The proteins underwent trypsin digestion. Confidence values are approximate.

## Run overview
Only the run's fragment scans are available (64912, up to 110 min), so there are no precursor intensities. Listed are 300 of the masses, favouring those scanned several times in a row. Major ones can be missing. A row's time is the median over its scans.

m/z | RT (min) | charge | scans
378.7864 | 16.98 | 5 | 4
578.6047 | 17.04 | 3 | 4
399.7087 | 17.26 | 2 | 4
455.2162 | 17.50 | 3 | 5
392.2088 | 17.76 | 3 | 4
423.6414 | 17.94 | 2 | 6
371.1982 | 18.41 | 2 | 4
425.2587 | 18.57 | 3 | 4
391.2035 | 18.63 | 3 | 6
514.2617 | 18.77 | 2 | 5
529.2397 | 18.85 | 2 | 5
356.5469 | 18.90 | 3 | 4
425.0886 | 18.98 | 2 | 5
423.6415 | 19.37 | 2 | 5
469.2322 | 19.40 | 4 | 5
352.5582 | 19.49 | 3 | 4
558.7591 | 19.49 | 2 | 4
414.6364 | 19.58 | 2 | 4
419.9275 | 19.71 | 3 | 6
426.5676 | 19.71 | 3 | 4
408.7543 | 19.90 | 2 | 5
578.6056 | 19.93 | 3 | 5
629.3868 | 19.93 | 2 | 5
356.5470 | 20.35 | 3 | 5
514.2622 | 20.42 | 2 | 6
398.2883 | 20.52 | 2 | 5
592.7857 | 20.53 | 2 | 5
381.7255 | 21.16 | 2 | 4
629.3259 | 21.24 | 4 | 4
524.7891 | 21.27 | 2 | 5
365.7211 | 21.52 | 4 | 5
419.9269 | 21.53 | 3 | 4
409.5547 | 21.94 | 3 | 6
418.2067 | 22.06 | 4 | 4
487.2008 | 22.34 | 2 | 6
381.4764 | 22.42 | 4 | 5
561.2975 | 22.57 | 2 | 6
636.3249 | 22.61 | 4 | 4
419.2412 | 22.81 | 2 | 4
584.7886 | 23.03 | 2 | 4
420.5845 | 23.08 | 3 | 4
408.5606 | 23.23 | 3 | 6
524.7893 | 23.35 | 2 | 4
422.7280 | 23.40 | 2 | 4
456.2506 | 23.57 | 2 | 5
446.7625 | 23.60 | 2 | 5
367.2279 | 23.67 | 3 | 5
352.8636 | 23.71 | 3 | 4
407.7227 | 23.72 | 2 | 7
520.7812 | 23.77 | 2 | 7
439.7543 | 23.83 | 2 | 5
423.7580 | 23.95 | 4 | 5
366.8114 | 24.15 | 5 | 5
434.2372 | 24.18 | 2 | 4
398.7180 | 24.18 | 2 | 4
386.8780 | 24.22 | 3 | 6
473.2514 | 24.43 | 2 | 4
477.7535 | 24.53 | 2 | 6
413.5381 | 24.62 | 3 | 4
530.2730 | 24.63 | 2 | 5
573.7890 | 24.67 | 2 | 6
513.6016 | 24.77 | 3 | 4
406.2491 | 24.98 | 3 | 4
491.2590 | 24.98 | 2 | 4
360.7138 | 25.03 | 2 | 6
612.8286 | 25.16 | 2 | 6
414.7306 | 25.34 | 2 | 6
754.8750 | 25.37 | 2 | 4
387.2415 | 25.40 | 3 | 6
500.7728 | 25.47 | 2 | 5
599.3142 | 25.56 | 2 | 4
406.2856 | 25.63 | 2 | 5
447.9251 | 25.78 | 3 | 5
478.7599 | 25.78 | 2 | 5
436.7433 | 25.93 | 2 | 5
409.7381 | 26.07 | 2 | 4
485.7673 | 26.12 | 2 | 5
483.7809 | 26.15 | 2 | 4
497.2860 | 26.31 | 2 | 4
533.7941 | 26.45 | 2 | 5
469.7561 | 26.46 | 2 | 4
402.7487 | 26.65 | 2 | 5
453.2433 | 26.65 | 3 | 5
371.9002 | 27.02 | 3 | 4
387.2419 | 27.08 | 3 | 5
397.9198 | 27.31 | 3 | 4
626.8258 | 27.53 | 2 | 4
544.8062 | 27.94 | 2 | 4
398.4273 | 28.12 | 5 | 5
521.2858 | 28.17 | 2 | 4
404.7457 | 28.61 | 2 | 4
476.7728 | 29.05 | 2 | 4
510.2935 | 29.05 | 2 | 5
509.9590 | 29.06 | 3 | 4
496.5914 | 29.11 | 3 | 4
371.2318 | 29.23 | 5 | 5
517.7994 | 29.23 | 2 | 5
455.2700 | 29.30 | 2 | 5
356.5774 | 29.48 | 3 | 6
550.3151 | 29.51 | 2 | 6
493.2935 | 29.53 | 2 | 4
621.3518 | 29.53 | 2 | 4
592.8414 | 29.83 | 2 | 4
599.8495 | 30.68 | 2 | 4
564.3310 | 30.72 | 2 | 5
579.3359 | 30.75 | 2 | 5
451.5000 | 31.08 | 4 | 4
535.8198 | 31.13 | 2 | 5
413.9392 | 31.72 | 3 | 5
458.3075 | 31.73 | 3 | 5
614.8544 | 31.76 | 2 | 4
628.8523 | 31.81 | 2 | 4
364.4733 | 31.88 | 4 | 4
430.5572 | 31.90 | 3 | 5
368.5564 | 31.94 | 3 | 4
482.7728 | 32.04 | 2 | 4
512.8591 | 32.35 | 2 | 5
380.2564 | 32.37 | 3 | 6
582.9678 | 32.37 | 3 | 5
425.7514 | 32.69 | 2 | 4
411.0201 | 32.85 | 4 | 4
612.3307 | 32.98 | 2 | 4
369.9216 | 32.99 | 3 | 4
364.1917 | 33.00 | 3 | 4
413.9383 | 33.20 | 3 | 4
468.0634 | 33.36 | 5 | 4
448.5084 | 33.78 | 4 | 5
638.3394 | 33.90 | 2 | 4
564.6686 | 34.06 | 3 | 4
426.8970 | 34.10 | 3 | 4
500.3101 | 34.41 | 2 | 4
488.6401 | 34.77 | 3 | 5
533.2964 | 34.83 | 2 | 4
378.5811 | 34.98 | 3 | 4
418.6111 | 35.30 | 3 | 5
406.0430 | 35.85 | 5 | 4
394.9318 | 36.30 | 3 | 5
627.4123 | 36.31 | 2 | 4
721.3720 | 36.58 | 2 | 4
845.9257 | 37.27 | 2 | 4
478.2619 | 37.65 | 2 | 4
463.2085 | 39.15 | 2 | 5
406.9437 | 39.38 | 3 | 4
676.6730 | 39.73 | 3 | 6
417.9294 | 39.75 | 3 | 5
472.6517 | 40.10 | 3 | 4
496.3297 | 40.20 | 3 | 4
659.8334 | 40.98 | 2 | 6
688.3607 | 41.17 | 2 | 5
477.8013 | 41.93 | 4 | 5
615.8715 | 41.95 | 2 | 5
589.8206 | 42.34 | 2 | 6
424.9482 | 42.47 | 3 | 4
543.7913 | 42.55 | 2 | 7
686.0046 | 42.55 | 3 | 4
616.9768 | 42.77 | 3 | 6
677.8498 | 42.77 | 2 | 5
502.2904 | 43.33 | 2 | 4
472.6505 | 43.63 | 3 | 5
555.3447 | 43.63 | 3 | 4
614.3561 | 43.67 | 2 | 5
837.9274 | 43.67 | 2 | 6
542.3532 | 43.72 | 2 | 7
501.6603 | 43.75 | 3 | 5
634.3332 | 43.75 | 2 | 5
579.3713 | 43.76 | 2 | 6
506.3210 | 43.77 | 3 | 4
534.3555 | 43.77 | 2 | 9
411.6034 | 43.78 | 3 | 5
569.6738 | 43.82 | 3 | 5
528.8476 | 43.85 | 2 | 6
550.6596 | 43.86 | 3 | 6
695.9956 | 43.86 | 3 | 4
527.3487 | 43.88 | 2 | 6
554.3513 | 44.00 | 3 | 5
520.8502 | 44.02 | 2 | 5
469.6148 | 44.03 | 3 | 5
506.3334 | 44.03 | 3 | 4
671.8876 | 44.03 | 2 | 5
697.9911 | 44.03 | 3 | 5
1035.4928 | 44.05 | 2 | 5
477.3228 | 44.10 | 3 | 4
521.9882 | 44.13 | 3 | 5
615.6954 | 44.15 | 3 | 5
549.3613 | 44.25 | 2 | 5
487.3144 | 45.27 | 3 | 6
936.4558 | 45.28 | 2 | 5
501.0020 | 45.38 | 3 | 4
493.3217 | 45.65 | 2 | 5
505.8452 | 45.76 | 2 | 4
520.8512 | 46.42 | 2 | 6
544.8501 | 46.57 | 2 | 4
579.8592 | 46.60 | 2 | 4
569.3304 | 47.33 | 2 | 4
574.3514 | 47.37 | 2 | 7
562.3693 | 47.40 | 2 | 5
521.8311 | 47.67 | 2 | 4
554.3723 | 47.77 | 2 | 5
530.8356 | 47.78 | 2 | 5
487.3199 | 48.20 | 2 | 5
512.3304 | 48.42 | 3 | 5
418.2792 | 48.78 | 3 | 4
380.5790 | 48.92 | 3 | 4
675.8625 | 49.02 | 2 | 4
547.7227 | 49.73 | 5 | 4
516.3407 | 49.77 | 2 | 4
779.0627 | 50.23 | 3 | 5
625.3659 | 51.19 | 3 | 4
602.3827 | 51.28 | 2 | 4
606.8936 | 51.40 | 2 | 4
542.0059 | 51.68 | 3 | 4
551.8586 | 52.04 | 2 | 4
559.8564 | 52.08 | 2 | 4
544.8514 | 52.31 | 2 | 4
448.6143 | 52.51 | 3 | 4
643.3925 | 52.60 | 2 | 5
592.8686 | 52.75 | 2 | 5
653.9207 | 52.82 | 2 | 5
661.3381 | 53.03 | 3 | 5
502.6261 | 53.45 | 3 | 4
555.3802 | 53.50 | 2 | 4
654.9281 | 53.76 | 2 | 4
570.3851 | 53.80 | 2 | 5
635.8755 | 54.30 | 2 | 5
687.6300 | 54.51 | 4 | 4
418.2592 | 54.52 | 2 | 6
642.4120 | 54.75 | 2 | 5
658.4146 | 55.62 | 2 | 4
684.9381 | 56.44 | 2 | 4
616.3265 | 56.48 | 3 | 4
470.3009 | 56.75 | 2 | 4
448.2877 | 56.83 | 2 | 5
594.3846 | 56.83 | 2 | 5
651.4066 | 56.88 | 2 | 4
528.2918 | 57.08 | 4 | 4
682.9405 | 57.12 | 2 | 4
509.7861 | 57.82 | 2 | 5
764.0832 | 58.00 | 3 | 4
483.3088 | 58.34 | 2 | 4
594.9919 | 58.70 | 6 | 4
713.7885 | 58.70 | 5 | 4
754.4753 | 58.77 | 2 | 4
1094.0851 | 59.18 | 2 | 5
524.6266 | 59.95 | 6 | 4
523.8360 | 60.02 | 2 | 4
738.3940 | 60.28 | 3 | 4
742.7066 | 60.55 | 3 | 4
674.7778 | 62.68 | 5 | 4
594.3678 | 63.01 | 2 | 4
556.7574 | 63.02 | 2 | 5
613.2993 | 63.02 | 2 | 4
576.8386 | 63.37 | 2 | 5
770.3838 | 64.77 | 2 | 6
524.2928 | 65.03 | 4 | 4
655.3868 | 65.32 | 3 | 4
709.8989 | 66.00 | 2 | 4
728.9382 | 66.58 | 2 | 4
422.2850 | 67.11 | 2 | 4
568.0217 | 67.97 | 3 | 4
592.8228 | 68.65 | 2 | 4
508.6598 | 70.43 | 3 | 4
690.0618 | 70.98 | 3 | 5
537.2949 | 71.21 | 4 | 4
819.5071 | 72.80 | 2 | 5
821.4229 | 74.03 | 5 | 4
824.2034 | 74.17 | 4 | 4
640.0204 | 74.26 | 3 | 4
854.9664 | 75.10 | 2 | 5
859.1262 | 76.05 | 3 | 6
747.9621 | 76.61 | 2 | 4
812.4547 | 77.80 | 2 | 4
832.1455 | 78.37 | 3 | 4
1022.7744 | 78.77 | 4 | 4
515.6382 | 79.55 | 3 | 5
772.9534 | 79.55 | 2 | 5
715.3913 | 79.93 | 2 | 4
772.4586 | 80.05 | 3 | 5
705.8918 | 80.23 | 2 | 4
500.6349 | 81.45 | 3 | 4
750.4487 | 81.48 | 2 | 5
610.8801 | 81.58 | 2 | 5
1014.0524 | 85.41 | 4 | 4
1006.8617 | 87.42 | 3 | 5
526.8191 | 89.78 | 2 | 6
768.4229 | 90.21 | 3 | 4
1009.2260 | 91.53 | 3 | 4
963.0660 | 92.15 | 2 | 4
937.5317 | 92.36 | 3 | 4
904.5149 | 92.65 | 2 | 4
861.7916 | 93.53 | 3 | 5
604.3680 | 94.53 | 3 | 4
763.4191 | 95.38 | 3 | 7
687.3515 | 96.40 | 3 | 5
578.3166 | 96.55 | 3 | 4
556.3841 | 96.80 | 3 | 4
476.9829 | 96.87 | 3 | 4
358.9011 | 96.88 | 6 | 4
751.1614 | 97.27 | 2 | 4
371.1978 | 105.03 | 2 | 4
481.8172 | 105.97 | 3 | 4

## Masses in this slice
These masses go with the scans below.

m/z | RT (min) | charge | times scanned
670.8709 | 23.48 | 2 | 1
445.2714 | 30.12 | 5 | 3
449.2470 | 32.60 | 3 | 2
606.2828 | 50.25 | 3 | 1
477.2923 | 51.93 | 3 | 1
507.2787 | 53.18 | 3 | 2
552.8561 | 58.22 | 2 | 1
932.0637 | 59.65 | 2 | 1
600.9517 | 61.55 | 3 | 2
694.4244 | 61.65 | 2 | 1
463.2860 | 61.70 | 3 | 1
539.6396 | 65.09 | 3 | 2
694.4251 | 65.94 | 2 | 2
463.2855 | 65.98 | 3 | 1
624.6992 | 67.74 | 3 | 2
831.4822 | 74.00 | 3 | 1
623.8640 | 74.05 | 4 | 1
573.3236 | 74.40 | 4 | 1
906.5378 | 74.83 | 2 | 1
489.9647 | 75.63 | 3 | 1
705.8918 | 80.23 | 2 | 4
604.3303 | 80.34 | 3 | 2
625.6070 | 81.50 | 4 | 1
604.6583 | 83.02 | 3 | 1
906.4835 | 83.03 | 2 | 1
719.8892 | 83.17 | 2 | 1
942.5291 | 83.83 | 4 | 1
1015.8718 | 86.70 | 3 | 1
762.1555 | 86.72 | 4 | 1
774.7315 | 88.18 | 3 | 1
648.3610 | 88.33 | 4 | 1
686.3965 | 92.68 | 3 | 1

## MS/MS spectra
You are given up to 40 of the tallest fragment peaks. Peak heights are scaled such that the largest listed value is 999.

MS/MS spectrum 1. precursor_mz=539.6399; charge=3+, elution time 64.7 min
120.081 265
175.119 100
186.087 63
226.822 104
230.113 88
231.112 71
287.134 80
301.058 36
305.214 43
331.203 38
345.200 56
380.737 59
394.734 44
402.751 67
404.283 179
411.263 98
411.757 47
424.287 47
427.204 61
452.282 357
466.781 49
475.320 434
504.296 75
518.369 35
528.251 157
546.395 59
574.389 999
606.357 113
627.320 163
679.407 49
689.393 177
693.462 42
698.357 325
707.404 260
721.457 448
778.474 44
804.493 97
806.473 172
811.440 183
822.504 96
Annotation:
ion	m/z
imm. F	120.081
y1	175.119
intact tag	305.214
a1	424.287
y3	427.204
b1	452.282
y4	528.251
b3	606.357
y5	627.320
a4	679.407
b4-H2O	689.393
y6	698.357
b4	707.404
a5	778.474
b5	806.473
y7	811.440
Peptide: [TMTpro]-FPGTVIAVTHDR (prob. 99%)

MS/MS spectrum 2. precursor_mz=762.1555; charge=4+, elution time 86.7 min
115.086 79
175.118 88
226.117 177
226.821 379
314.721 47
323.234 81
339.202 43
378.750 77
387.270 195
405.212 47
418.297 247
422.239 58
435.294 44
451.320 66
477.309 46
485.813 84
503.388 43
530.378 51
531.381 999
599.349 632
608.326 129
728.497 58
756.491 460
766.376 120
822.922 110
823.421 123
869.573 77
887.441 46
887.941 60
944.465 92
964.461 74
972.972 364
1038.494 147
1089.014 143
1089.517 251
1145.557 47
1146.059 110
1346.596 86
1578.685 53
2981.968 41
Annotation:
ion	m/z
y1	175.118
int(PQ)	226.117
int(LPQ)	339.202
y3	387.270
b1	418.297
a2	503.388
b2	531.381
y5	599.349
y10++	608.326
a4	728.497
b4	756.491
y13++	766.376
y14++	822.922
y14++ isotope	823.421
b5	869.573
y15++	887.441
y15++ isotope	887.941
y16++	944.465
y17-NH3++	964.461
y17++	972.972
y18++	1038.494
y19++	1089.014
y19++ isotope	1089.517
y20++	1145.557
y20++ isotope	1146.059
Peptide: [TMTpro]-LLPQITMGNELSNDMLTRDPDVIR (prob. 99%)

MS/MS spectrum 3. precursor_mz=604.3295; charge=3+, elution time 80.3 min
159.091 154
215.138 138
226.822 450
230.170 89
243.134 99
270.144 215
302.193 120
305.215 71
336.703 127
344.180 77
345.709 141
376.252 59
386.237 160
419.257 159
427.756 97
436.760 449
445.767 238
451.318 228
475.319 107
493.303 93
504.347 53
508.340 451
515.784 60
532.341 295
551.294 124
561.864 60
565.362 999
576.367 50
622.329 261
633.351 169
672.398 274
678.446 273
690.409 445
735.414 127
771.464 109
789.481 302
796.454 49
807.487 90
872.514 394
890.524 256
Annotation:
ion	m/z
imm. W	159.091
intact tag	305.215
b1	419.257
y5	551.294
y6	622.329
b3	633.351
y7	735.414
Peptide: [TMTpro]-NVDVGTWIAGVGYR (prob. 90%)
Another precursor seems to contribute: [TMTpro]-NLASVTLELGGK[TMTpro] (3+), giving y1 451.318, y2 508.340, b2 532.341, y3 565.362, y4 678.446, b4 690.409, b5 789.481, y5 807.487, b6 890.524

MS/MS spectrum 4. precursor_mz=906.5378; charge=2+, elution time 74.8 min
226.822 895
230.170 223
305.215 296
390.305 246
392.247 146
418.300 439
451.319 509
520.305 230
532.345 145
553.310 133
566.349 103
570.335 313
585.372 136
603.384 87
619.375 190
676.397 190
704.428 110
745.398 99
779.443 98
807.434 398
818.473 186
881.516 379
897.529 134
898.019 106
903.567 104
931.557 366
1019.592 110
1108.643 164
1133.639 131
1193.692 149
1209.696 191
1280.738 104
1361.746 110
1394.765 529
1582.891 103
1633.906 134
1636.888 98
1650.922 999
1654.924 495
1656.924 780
Annotation:
ion	m/z
intact tag	305.215
a1	390.305
b1	418.300
b2	532.345
y5-NH3	553.310
y5	570.335
b3-H2O	585.372
b3	603.384
b4	704.428
b6	818.473
y8	881.516
prec-H2O++	897.529
prec-NH3++	898.019
b7	931.557
y11	1108.643
y12	1209.696
y13	1280.738
y14	1394.765
Peptide: [TMTpro]-INATGGLPTIPINAR (prob. 99%)

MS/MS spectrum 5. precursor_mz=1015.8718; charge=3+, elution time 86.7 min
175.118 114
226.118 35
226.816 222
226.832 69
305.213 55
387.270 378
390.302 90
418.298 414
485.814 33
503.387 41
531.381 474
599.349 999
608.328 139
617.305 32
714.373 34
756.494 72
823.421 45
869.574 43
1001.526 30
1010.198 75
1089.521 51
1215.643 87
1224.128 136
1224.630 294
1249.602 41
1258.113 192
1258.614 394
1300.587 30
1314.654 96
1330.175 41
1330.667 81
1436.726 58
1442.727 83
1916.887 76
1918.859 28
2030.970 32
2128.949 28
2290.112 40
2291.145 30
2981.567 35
The same neutral mass as scan 2, at another charge and at about the same time. Recurring here: that scan's b1, b2, b4, b5, y1, y3, y5 and y10++.
Annotation:
ion	m/z
y1	175.118
int(PQ)	226.118
intact tag	305.213
y3	387.270
a1	390.302
b1	418.298
a2	503.387
b2	531.381
y5	599.349
y10++	608.328
y6	714.373
b4	756.494
b5	869.574
prec-NH3+++	1010.198
y10	1215.643
b19++	1224.128
b19++ isotope	1224.630
y22-NH3++	1249.602
y22++	1258.113
y22++ isotope	1258.614
y23++	1314.654
b21++	1330.175
y11	1330.667
y20	2290.112
Peptide: [TMTpro]-LLPQITMGNELSNDMLTRDPDVIR (prob. 90%)

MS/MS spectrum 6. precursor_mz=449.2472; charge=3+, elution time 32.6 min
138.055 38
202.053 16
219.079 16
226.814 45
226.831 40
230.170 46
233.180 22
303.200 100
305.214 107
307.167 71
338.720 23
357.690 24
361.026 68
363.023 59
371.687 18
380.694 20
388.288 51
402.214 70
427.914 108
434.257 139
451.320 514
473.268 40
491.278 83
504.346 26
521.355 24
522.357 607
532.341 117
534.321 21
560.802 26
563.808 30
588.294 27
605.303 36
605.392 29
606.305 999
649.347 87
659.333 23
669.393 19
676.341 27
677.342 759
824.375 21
Annotation:
ion	m/z
int(AM[Oxidation])	219.079
intact tag	305.214
prec-CH4SO+++	427.914
b1	434.257
y1	451.320
b2-H2O	473.268
b2	491.278
y2-H2O	504.346
y2	522.357
b3-H2O	588.294
y3-CH4SO	605.392
b3	606.305
a4	649.347
b4-H2O	659.333
y3	669.393
b4	677.342
b5	824.375
Peptide: [TMTpro]-EGDAM[Oxidation]AK[TMTpro] (prob. 99%)

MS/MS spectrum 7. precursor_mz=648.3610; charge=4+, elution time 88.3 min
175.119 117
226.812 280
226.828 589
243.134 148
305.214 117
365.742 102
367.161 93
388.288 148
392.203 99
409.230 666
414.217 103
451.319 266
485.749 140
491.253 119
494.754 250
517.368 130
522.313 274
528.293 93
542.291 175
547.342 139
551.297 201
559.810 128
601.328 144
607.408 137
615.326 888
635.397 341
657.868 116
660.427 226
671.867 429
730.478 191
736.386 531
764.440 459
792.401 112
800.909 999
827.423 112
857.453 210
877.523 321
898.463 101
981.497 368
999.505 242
Annotation:
ion	m/z
y1	175.119
int(IE)	243.134
intact tag	305.214
y3-NH3	392.203
y3	409.230
b6-H2O++	485.749
b6++	494.754
y4	522.313
b7-H2O++	542.291
b7++	551.297
b8++	615.326
y5	635.397
b9++	671.867
b10++	736.386
y6	764.440
b11-NH3++	792.401
b11++	800.909
b12++	857.453
y7	877.523
Peptide: [TMTpro]-T[Formyl]TNTHTLQIEEILELLPHR (prob. 20%); or [TMTpro]-TT[Formyl]NTHTLQIEEILELLPHR (prob. 20%); or [TMTpro]-TTNT[Formyl]HTLQIEEILELLPHR (prob. 20%); or [TMTpro]-TTNTHT[Formyl]LQIEEILELLPHR (prob. 20%)
The fragments leave the site open.

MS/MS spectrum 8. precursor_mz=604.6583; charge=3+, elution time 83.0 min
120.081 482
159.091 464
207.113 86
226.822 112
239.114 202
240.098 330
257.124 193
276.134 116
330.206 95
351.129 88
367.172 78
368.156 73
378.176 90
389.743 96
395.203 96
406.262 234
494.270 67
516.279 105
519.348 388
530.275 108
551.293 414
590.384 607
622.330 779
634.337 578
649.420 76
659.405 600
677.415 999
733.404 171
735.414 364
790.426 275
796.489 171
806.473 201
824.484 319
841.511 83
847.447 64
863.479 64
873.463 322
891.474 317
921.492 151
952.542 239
Relative to scan 3, this peptide measures about 0.99 Da heavier. The peaks in common include that scan's y5, y6 and y7. Shifted by that mass: scan 3's b3 to 634.337.
Annotation:
ion	m/z
imm. W	159.091
y3-NH3	378.176
y3	395.203
y4	494.270
y5	551.293
y6	622.330
b3	634.337
b4	733.404
y7	735.414
b5	790.426
a6	863.479
b6-H2O	873.463
b6	891.474
y8	921.492
Peptide: [TMTpro]-N[Deamidated]VDVGTWIAGVGYR (prob. 95%)

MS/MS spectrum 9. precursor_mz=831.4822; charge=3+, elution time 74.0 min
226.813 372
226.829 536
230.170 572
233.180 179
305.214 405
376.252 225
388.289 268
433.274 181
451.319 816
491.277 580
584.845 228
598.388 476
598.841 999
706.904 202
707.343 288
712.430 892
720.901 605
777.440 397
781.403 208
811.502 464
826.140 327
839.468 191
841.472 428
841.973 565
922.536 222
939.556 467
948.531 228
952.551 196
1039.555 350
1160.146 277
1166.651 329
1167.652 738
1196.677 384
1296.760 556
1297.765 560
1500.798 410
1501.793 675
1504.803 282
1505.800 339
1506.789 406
Annotation:
ion	m/z
intact tag	305.214
b1	376.252
y1	451.319
b2	491.277
y2	598.388
b6++	598.841
y3	712.430
b8++	720.901
b9++	777.440
y4	811.502
b10++	841.472
b10++ isotope	841.973
y5-NH3	922.536
y5	939.556
b6	1196.677
y8	1296.760
y8 isotope	1297.765
Peptide: [TMTpro]-ADSEGK[TMTpro]PFIQVNFK[TMTpro] (prob. 99%)

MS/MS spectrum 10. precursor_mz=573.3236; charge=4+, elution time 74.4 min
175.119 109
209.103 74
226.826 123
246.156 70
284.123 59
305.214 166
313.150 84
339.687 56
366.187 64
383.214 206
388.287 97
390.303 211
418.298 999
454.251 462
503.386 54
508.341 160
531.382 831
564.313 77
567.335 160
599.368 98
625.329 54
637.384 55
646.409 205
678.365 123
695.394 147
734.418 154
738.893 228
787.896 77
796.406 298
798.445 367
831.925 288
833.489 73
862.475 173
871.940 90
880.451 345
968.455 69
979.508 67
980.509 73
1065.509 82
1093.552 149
Annotation:
ion	m/z
y1	175.119
int(AH)	209.103
y2	246.156
int(PAD)	284.123
intact tag	305.214
y6-NH3++	339.687
y3-NH3	366.187
y3	383.214
a1	390.303
b1	418.298
y4	454.251
a2	503.386
b2	531.382
y5	567.335
b8++	599.368
y10++	625.329
y6-NH3	678.365
y6	695.394
y12++	738.893
y13-NH3++	787.896
y13++	796.406
b11++	798.445
y14++	831.925
b12++	862.475
y15-NH3++	871.940
y15++	880.451
y9	1093.552
Peptide: [TMTpro]-ILPADNLRPWDQIAHAR (prob. 99%)

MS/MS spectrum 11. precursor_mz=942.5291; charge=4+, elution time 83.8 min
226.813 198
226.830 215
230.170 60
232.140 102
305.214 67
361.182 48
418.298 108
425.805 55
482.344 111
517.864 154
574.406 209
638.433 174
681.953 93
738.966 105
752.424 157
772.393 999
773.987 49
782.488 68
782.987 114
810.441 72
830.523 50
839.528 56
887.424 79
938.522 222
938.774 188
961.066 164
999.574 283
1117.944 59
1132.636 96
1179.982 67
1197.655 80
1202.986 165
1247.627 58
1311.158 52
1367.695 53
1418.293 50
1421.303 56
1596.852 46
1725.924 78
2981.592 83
Annotation:
ion	m/z
y2	232.140
intact tag	305.214
y3	361.182
b1	418.298
b2++	425.805
b3++	482.344
b4++	517.864
b5++	574.406
b6++	638.433
b7++	681.953
b8++	738.966
y11++	752.424
y7	772.393
b9++	782.488
b9++ isotope	782.987
b10-NH3++	830.523
y8	887.424
b12++	961.066
b15++	1132.636
Peptide: [TMTpro]-IK[TMTpro]LALQSNSLEDVEDLAK[TMTpro]DPNSIEGR (prob. 99%)

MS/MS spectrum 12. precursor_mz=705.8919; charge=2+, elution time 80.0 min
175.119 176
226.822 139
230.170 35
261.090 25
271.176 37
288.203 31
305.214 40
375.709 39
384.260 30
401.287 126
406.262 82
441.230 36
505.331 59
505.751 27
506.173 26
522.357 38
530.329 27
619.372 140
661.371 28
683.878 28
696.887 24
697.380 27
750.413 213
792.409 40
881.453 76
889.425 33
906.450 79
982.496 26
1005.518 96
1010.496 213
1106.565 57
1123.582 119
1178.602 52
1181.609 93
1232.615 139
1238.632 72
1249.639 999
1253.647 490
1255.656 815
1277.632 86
Annotation:
ion	m/z
y1	175.119
y2-NH3	271.176
y2	288.203
intact tag	305.214
y3-NH3	384.260
y3	401.287
b1	406.262
b2	505.331
int(NMME)	506.173
y4	530.329
b3	619.372
y5	661.371
prec-H2O++	696.887
prec-NH3++	697.380
b4	750.413
y6	792.409
b5	881.453
y7-NH3	889.425
y7	906.450
a6	982.496
y8	1005.518
b6	1010.496
b7	1123.582
Peptide: [TMTpro]-TVNMMELIR (prob. 99%)

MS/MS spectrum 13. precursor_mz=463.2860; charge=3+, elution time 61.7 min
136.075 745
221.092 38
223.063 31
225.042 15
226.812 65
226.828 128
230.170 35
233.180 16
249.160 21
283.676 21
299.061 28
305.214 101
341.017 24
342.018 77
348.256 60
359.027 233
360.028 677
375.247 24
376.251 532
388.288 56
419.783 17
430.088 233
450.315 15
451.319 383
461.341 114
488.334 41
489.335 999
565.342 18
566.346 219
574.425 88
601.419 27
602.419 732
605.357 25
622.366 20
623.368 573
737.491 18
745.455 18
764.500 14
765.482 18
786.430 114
Annotation:
ion	m/z
imm. Y	136.075
int(YG)	221.092
y2++	283.676
intact tag	305.214
a1	348.256
b1	376.251
y1	451.319
a2	461.341
b2	489.335
y2	566.346
a3	574.425
b3	602.419
y3-H2O	605.357
y3	623.368
a4	737.491
b4	765.482
y4	786.430
Peptide: [TMTpro]-AILYGDK[TMTpro] (prob. 99%)

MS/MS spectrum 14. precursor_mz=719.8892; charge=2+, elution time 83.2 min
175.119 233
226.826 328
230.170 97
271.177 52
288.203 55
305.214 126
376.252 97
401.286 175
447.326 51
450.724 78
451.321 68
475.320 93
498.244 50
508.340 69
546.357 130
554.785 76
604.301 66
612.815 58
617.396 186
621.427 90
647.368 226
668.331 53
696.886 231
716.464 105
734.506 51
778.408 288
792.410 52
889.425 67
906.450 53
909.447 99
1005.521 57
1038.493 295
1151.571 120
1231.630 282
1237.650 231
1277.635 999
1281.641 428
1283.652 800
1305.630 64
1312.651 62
Relative to scan 12, the neutral mass is about 27.99 Da heavier. Shared peaks include scan 12's y1, y2, y3, y6, y7 and y8. Shifted by that mass: scan 12's b3 to 647.368, b4 to 778.408, b5 to 909.447, b6 to 1038.493, b7 to 1151.571.
Annotation:
ion	m/z
y1	175.119
y2-NH3	271.177
y2	288.203
intact tag	305.214
y3	401.286
b3	647.368
b4	778.408
y6	792.410
y7-NH3	889.425
y7	906.450
b5	909.447
y8	1005.521
b6	1038.493
b7	1151.571
Peptide: [TMTpro]-T[Formyl]VNMMELIR (prob. 90%)

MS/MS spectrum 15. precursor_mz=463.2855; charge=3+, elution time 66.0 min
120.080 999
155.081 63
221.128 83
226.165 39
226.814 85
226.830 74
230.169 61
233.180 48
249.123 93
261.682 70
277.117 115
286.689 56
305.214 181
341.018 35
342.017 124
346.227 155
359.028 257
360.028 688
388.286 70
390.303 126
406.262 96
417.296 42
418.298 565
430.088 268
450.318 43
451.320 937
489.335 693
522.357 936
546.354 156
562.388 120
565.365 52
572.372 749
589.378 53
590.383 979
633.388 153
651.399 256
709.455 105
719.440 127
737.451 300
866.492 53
Annotation:
ion	m/z
imm. F	120.080
int(TF-CO)	221.128
y1++	226.165
int(TF)	249.123
y2++	261.682
int(FE)	277.117
intact tag	305.214
a1	390.303
b1	418.298
y1	451.320
b2	489.335
y2	522.357
a3	562.388
b3-H2O	572.372
b3	590.383
y3-H2O	633.388
y3	651.399
a4	709.455
b4-H2O	719.440
b4	737.451
b5	866.492
Peptide: [TMTpro]-LATFEAK[TMTpro] (prob. 98%)

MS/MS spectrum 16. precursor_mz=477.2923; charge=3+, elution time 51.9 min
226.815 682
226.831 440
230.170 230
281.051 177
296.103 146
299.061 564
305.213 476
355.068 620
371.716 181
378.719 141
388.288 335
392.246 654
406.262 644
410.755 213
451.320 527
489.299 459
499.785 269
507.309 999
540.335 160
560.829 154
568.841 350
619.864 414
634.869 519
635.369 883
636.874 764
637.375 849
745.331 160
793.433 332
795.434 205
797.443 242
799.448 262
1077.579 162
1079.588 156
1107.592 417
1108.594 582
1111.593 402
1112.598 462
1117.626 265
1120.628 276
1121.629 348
Annotation: none
Peptide: no peptide assigned

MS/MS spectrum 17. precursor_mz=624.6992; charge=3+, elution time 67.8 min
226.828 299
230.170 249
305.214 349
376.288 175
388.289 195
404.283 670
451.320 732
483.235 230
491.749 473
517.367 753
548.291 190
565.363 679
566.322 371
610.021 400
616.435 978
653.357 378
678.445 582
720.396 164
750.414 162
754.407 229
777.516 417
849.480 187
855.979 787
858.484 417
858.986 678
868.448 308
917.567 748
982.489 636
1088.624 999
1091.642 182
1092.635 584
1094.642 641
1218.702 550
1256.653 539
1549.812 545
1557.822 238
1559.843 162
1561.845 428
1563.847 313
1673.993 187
Annotation:
ion	m/z
intact tag	305.214
y1	451.320
y2	565.363
b3	566.322
b4	653.357
y3	678.445
b5	754.407
y4	777.516
b6	868.448
b7	982.489
Peptide: [TMTpro]-GGFSTNNIVLNK[TMTpro] (prob. 99%)

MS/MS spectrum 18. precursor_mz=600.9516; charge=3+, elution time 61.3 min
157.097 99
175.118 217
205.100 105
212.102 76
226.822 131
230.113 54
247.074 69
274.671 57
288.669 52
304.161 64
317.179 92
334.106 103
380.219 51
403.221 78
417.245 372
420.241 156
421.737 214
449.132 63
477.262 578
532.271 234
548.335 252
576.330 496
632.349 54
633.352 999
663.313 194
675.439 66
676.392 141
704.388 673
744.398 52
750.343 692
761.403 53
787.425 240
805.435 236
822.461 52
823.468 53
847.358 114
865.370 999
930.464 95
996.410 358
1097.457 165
Annotation:
ion	m/z
int(GV)	157.097
y1	175.118
int(GAT-H2O)	212.102
int(GAT)	230.113
int(MD)	247.074
y2	304.161
int(MDS)	334.106
y3	417.245
b1	420.241
int(DSMD)	449.132
b2	477.262
y4	532.271
a3	548.335
b3	576.330
b4	633.352
y5	663.313
a5	676.392
b5	704.388
y6	750.343
b6-H2O	787.425
b6	805.435
y7-H2O	847.358
y7	865.370
y8	996.410
y9	1097.457
Peptide: [TMTpro]-DGVGATMDSMDLER (prob. 99%)

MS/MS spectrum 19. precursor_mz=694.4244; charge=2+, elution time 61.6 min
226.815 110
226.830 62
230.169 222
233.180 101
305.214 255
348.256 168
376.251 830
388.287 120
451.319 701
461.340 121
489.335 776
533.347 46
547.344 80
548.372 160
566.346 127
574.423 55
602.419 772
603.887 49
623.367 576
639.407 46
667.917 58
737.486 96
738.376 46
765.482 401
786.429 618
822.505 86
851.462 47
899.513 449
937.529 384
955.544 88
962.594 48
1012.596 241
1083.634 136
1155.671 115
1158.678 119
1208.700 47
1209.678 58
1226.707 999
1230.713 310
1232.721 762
Same neutral mass as scan 13, in a different charge state and at about the same time. The peaks in common include scan 13's b1, b2, b3, b4, y1, y2, y3 and y4.
Annotation:
ion	m/z
intact tag	305.214
a1	348.256
b1	376.251
y1	451.319
a2	461.340
b2	489.335
y2	566.346
a3	574.423
b3	602.419
y3	623.367
a4	737.486
b4	765.482
y4	786.429
b5	822.505
y5	899.513
b6	937.529
y6	1012.596
Peptide: [TMTpro]-AILYGDK[TMTpro] (prob. 99%)

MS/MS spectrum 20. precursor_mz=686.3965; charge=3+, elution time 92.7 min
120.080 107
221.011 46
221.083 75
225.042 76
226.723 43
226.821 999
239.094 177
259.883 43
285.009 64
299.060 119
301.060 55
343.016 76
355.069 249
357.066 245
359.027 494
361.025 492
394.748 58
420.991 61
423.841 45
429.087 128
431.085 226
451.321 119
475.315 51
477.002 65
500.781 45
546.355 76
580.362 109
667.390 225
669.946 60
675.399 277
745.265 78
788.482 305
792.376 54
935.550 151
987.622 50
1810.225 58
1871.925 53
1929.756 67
Annotation:
ion	m/z
imm. F	120.080
y1	451.321
b2	475.315
b3	546.355
y2	580.362
y3	667.390
b4	675.399
b5	788.482
b6	935.550
Peptide: [TMTpro]-GLAELFLNDLSEK[TMTpro] (prob. 99%)

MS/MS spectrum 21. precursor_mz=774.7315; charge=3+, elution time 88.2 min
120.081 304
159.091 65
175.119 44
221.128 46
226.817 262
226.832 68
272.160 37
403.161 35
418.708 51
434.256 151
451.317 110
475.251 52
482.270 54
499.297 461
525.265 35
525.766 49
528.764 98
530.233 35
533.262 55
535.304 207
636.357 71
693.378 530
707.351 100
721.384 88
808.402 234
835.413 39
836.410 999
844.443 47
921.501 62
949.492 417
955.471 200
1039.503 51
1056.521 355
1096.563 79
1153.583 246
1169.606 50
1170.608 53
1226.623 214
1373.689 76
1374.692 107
Annotation:
ion	m/z
imm. F	120.081
imm. W	159.091
y1	175.119
int(GIT)	272.160
int(TWD)	403.161
b1	434.256
y4-NH3	482.270
y4	499.297
y9++	528.764
b2	535.304
y5	636.357
y6	693.378
b3	721.384
y7	808.402
b4	836.410
a5	921.501
b5	949.492
y8	955.471
y9-NH3	1039.503
y9	1056.521
b6	1096.563
b7	1153.583
y10	1169.606
y10 isotope	1170.608
y11	1226.623
y12	1373.689
y12 isotope	1374.692
Peptide: [TMTpro]-ETWDLFGITFDGHPNLR (prob. 99%)

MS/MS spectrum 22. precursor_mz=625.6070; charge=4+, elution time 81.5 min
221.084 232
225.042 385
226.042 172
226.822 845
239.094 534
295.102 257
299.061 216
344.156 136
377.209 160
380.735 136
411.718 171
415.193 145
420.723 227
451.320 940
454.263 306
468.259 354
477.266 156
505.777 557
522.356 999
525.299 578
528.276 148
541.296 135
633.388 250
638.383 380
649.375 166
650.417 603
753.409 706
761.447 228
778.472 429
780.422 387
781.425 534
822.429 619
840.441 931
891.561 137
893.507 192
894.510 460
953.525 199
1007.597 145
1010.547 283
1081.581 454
Annotation:
ion	m/z
int(TGGQ)	344.156
y1	451.320
y2	522.356
b2	525.299
y3-NH3	633.388
b3	638.383
y3	650.417
b4	753.409
y4-NH3	761.447
y4	778.472
b5-H2O	822.429
b5	840.441
y5	891.561
b6	953.525
b7	1010.547
b8	1081.581
Peptide: [TMTpro]-GYIN[Deamidated]SLGALTGGQALQQAK[TMTpro] (prob. 99%)

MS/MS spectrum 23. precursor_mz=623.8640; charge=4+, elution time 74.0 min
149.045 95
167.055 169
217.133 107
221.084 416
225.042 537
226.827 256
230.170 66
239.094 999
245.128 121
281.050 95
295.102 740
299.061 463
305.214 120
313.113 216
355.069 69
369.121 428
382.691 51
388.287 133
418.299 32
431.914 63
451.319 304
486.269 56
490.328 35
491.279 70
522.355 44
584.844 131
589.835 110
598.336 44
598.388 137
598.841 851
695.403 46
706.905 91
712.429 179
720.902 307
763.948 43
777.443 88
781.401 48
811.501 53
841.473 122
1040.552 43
The same neutral mass as scan 9, at another charge and at about the same time. Shared peaks include scan 9's b6++, b8++, b9++, b10++, y1, y2, y3 and y4.
Annotation:
ion	m/z
intact tag	305.214
y1	451.319
int(PFIQ)	486.269
b2	491.279
b6-H2O++	589.835
y2	598.388
b6++	598.841
y3-NH3	695.403
y3	712.429
b8++	720.902
b9++	777.443
y4	811.501
b10++	841.473
Peptide: [TMTpro]-ADSEGK[TMTpro]PFIQVNFK[TMTpro] (prob. 99%)

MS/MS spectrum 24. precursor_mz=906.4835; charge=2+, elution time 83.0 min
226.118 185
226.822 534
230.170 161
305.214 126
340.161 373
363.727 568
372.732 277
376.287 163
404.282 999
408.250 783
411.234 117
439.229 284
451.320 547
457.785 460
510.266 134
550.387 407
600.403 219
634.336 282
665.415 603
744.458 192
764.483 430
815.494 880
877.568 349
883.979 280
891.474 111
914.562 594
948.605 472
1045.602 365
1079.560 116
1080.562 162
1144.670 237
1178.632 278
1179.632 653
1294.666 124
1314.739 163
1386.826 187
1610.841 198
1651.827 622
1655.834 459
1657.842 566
Annotation:
ion	m/z
intact tag	305.214
b3	634.336
b6	891.474
y10	1079.560
y11	1178.632
Peptide: [TMTpro]-N[Deamidated]VDVGTWIAGVGYR (prob. 55%)

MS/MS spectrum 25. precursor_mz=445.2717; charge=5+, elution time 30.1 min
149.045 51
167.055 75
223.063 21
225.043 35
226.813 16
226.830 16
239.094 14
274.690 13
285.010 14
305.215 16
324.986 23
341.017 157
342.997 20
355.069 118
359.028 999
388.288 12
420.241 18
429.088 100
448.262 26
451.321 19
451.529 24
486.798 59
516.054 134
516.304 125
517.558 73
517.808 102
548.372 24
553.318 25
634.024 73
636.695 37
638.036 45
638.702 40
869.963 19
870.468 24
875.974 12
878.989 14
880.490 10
Annotation:
ion	m/z
y2++	274.690
intact tag	305.215
b1	420.241
y1	451.321
y6++	486.798
y2	548.372
Peptide: [TMTpro]-DK[TMTpro]NQRPGRNPK[TMTpro] (prob. 75%)

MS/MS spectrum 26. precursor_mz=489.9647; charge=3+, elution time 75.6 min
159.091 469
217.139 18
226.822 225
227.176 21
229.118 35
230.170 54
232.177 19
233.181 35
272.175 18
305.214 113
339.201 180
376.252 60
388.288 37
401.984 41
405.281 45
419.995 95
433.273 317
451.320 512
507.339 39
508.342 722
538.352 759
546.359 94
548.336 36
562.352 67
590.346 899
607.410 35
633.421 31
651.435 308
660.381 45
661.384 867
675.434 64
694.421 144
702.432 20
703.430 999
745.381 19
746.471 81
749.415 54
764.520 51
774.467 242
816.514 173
Annotation:
ion	m/z
imm. W	159.091
int(LD)	229.118
intact tag	305.214
y3-NH3++	339.201
a1	405.281
b1	433.273
y1	451.320
y2	508.342
b2	546.359
b3	661.384
y3	694.421
a4	746.471
b4	774.467
Peptide: [TMTpro]-QLDLWGK[TMTpro] (prob. 99%)

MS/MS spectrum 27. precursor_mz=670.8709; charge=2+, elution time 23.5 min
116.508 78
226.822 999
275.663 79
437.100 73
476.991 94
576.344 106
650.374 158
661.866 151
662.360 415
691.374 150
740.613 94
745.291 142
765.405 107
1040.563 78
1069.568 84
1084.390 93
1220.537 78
Annotation:
ion	m/z
b2	576.344
y5	650.374
prec-H2O++	661.866
prec-NH3++	662.360
b3	691.374
y6	765.405
b6	1069.568
Peptide: [TMTpro]-RDDLQHPR (prob. 90%)

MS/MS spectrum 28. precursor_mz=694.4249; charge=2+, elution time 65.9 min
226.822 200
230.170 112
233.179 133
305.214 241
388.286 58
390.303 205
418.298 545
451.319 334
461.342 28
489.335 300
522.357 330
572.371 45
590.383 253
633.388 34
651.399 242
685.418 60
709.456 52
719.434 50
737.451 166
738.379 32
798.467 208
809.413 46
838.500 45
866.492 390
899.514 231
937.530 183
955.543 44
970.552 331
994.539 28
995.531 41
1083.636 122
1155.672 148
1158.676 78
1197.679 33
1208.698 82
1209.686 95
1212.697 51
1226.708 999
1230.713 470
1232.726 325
The same neutral mass as scan 15, in a different charge state and at about the same time. Recurring here: scan 15's b1, b2, b3, b4, b5, y1, y2 and y3.
Annotation:
ion	m/z
intact tag	305.214
a1	390.303
b1	418.298
y1	451.319
a2	461.342
b2	489.335
y2	522.357
b3-H2O	572.371
b3	590.383
y3-H2O	633.388
y3	651.399
prec-H2O++	685.418
a4	709.456
b4-H2O	719.434
b4	737.451
y4	798.467
a5	838.500
b5	866.492
y5	899.514
b6	937.530
y6	970.552
Peptide: [TMTpro]-LATFEAK[TMTpro] (prob. 99%)

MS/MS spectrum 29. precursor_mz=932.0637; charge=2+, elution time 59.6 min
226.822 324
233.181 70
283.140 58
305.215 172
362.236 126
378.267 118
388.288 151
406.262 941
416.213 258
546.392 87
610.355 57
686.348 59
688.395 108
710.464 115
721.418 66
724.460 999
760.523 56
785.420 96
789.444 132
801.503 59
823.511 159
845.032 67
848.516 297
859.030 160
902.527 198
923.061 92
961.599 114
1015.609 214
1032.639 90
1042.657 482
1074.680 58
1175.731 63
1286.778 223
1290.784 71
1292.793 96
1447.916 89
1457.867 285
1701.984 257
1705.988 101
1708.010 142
Annotation:
ion	m/z
int(PGQ)	283.140
intact tag	305.215
a1	378.267
b1	406.262
y4	416.213
int(LK[TMTpro])	546.392
int(PGQTLL)	610.355
b4	688.395
b8++	724.460
int(TLLK[TMTpro])	760.523
b5	789.444
b10++	823.511
y5	848.516
b11++	859.030
b6	902.527
prec-H2O++	923.061
y6	961.599
b7	1015.609
y7	1074.680
y8	1175.731
b8	1447.916
y11	1457.867
Peptide: [TMTpro]-TPGQTLLK[TMTpro]PTAQ (prob. 99%)

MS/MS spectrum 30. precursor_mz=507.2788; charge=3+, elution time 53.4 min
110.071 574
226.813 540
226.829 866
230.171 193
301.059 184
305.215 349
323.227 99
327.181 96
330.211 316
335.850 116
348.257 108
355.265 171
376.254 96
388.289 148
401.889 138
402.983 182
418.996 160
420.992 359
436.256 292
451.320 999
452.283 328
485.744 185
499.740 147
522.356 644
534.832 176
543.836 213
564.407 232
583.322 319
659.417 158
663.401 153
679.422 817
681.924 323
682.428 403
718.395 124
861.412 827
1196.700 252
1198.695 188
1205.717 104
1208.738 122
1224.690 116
Annotation:
ion	m/z
imm. H	110.071
intact tag	305.215
y3++	330.211
y1	451.320
b1	452.283
b5++	499.740
y2	522.356
b2	583.322
y3	659.417
a3	718.395
b4	861.412
Peptide: [TMTpro]-FMYDHAK[TMTpro] (prob. 99%)

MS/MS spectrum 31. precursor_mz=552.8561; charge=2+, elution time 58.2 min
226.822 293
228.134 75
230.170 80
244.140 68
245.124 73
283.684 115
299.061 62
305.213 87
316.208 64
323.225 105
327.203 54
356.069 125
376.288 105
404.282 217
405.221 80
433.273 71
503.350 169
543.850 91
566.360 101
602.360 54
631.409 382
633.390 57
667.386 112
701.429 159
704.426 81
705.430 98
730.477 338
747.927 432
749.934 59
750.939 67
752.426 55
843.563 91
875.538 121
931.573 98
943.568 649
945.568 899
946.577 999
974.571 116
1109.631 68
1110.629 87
Annotation:
ion	m/z
y2-H2O	244.140
y2-NH3	245.124
intact tag	305.213
int(VQV)	327.203
a1	376.288
b1	404.282
b2	503.350
prec-H2O++	543.850
y5	602.360
b3	631.409
y6	701.429
b4	730.477
b5	843.563
Peptide: [TMTpro]-VVQVLSR (prob. 99%)

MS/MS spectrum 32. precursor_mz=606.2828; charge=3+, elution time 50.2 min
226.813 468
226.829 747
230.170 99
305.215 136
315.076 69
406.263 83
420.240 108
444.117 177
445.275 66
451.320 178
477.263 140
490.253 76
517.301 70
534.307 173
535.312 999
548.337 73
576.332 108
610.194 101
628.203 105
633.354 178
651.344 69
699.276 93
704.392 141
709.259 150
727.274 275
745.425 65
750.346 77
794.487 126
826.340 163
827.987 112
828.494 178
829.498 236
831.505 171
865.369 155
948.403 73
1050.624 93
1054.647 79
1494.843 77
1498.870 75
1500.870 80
Against scan 18, this peptide measures about 15.99 Da heavier. Recurring here: scan 18's b1, b2, b3, b4, b5, y6 and y7.
Annotation:
ion	m/z
intact tag	305.215
b1	420.240
b2	477.263
a3	548.337
b3	576.332
b4	633.354
b5	704.392
y6	750.346
y7	865.369
Peptide: [TMTpro]-DGVGATM[Oxidation]DSMDLER (prob. 90%)

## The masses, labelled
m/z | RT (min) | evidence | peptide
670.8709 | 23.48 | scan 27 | [TMTpro]-RDDLQHPR
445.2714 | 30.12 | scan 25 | [TMTpro]-DK[TMTpro]NQRPGRNPK[TMTpro] (uncertain)
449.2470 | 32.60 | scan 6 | [TMTpro]-EGDAM[Oxidation]AK[TMTpro]
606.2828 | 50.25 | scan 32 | [TMTpro]-DGVGATM[Oxidation]DSMDLER
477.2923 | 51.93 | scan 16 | not assigned
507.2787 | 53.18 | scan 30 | [TMTpro]-FMYDHAK[TMTpro]
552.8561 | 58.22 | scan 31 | [TMTpro]-VVQVLSR
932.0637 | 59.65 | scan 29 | [TMTpro]-TPGQTLLK[TMTpro]PTAQ
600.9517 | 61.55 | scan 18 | [TMTpro]-DGVGATMDSMDLER
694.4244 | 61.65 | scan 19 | [TMTpro]-AILYGDK[TMTpro]
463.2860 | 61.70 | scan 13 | [TMTpro]-AILYGDK[TMTpro]
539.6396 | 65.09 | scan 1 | [TMTpro]-FPGTVIAVTHDR
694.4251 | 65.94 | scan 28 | [TMTpro]-LATFEAK[TMTpro]
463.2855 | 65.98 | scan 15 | [TMTpro]-LATFEAK[TMTpro]
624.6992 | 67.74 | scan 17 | [TMTpro]-GGFSTNNIVLNK[TMTpro]
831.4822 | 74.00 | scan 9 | [TMTpro]-ADSEGK[TMTpro]PFIQVNFK[TMTpro]
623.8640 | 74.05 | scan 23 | [TMTpro]-ADSEGK[TMTpro]PFIQVNFK[TMTpro]
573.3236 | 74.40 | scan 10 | [TMTpro]-ILPADNLRPWDQIAHAR
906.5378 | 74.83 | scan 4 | [TMTpro]-INATGGLPTIPINAR
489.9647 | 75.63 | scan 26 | [TMTpro]-QLDLWGK[TMTpro]
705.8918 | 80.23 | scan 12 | [TMTpro]-TVNMMELIR
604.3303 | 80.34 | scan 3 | [TMTpro]-NVDVGTWIAGVGYR
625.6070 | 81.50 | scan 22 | [TMTpro]-GYIN[Deamidated]SLGALTGGQALQQAK[TMTpro]
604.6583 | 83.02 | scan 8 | [TMTpro]-N[Deamidated]VDVGTWIAGVGYR
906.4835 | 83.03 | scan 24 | [TMTpro]-N[Deamidated]VDVGTWIAGVGYR (uncertain)
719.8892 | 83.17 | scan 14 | [TMTpro]-T[Formyl]VNMMELIR
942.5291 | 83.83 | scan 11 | [TMTpro]-IK[TMTpro]LALQSNSLEDVEDLAK[TMTpro]DPNSIEGR
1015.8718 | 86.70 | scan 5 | [TMTpro]-LLPQITMGNELSNDMLTRDPDVIR
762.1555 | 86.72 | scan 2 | [TMTpro]-LLPQITMGNELSNDMLTRDPDVIR
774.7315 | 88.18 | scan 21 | [TMTpro]-ETWDLFGITFDGHPNLR
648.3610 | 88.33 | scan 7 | [TMTpro]-T[Formyl]TNTHTLQIEEILELLPHR (site uncertain)
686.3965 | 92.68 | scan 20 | [TMTpro]-GLAELFLNDLSEK[TMTpro]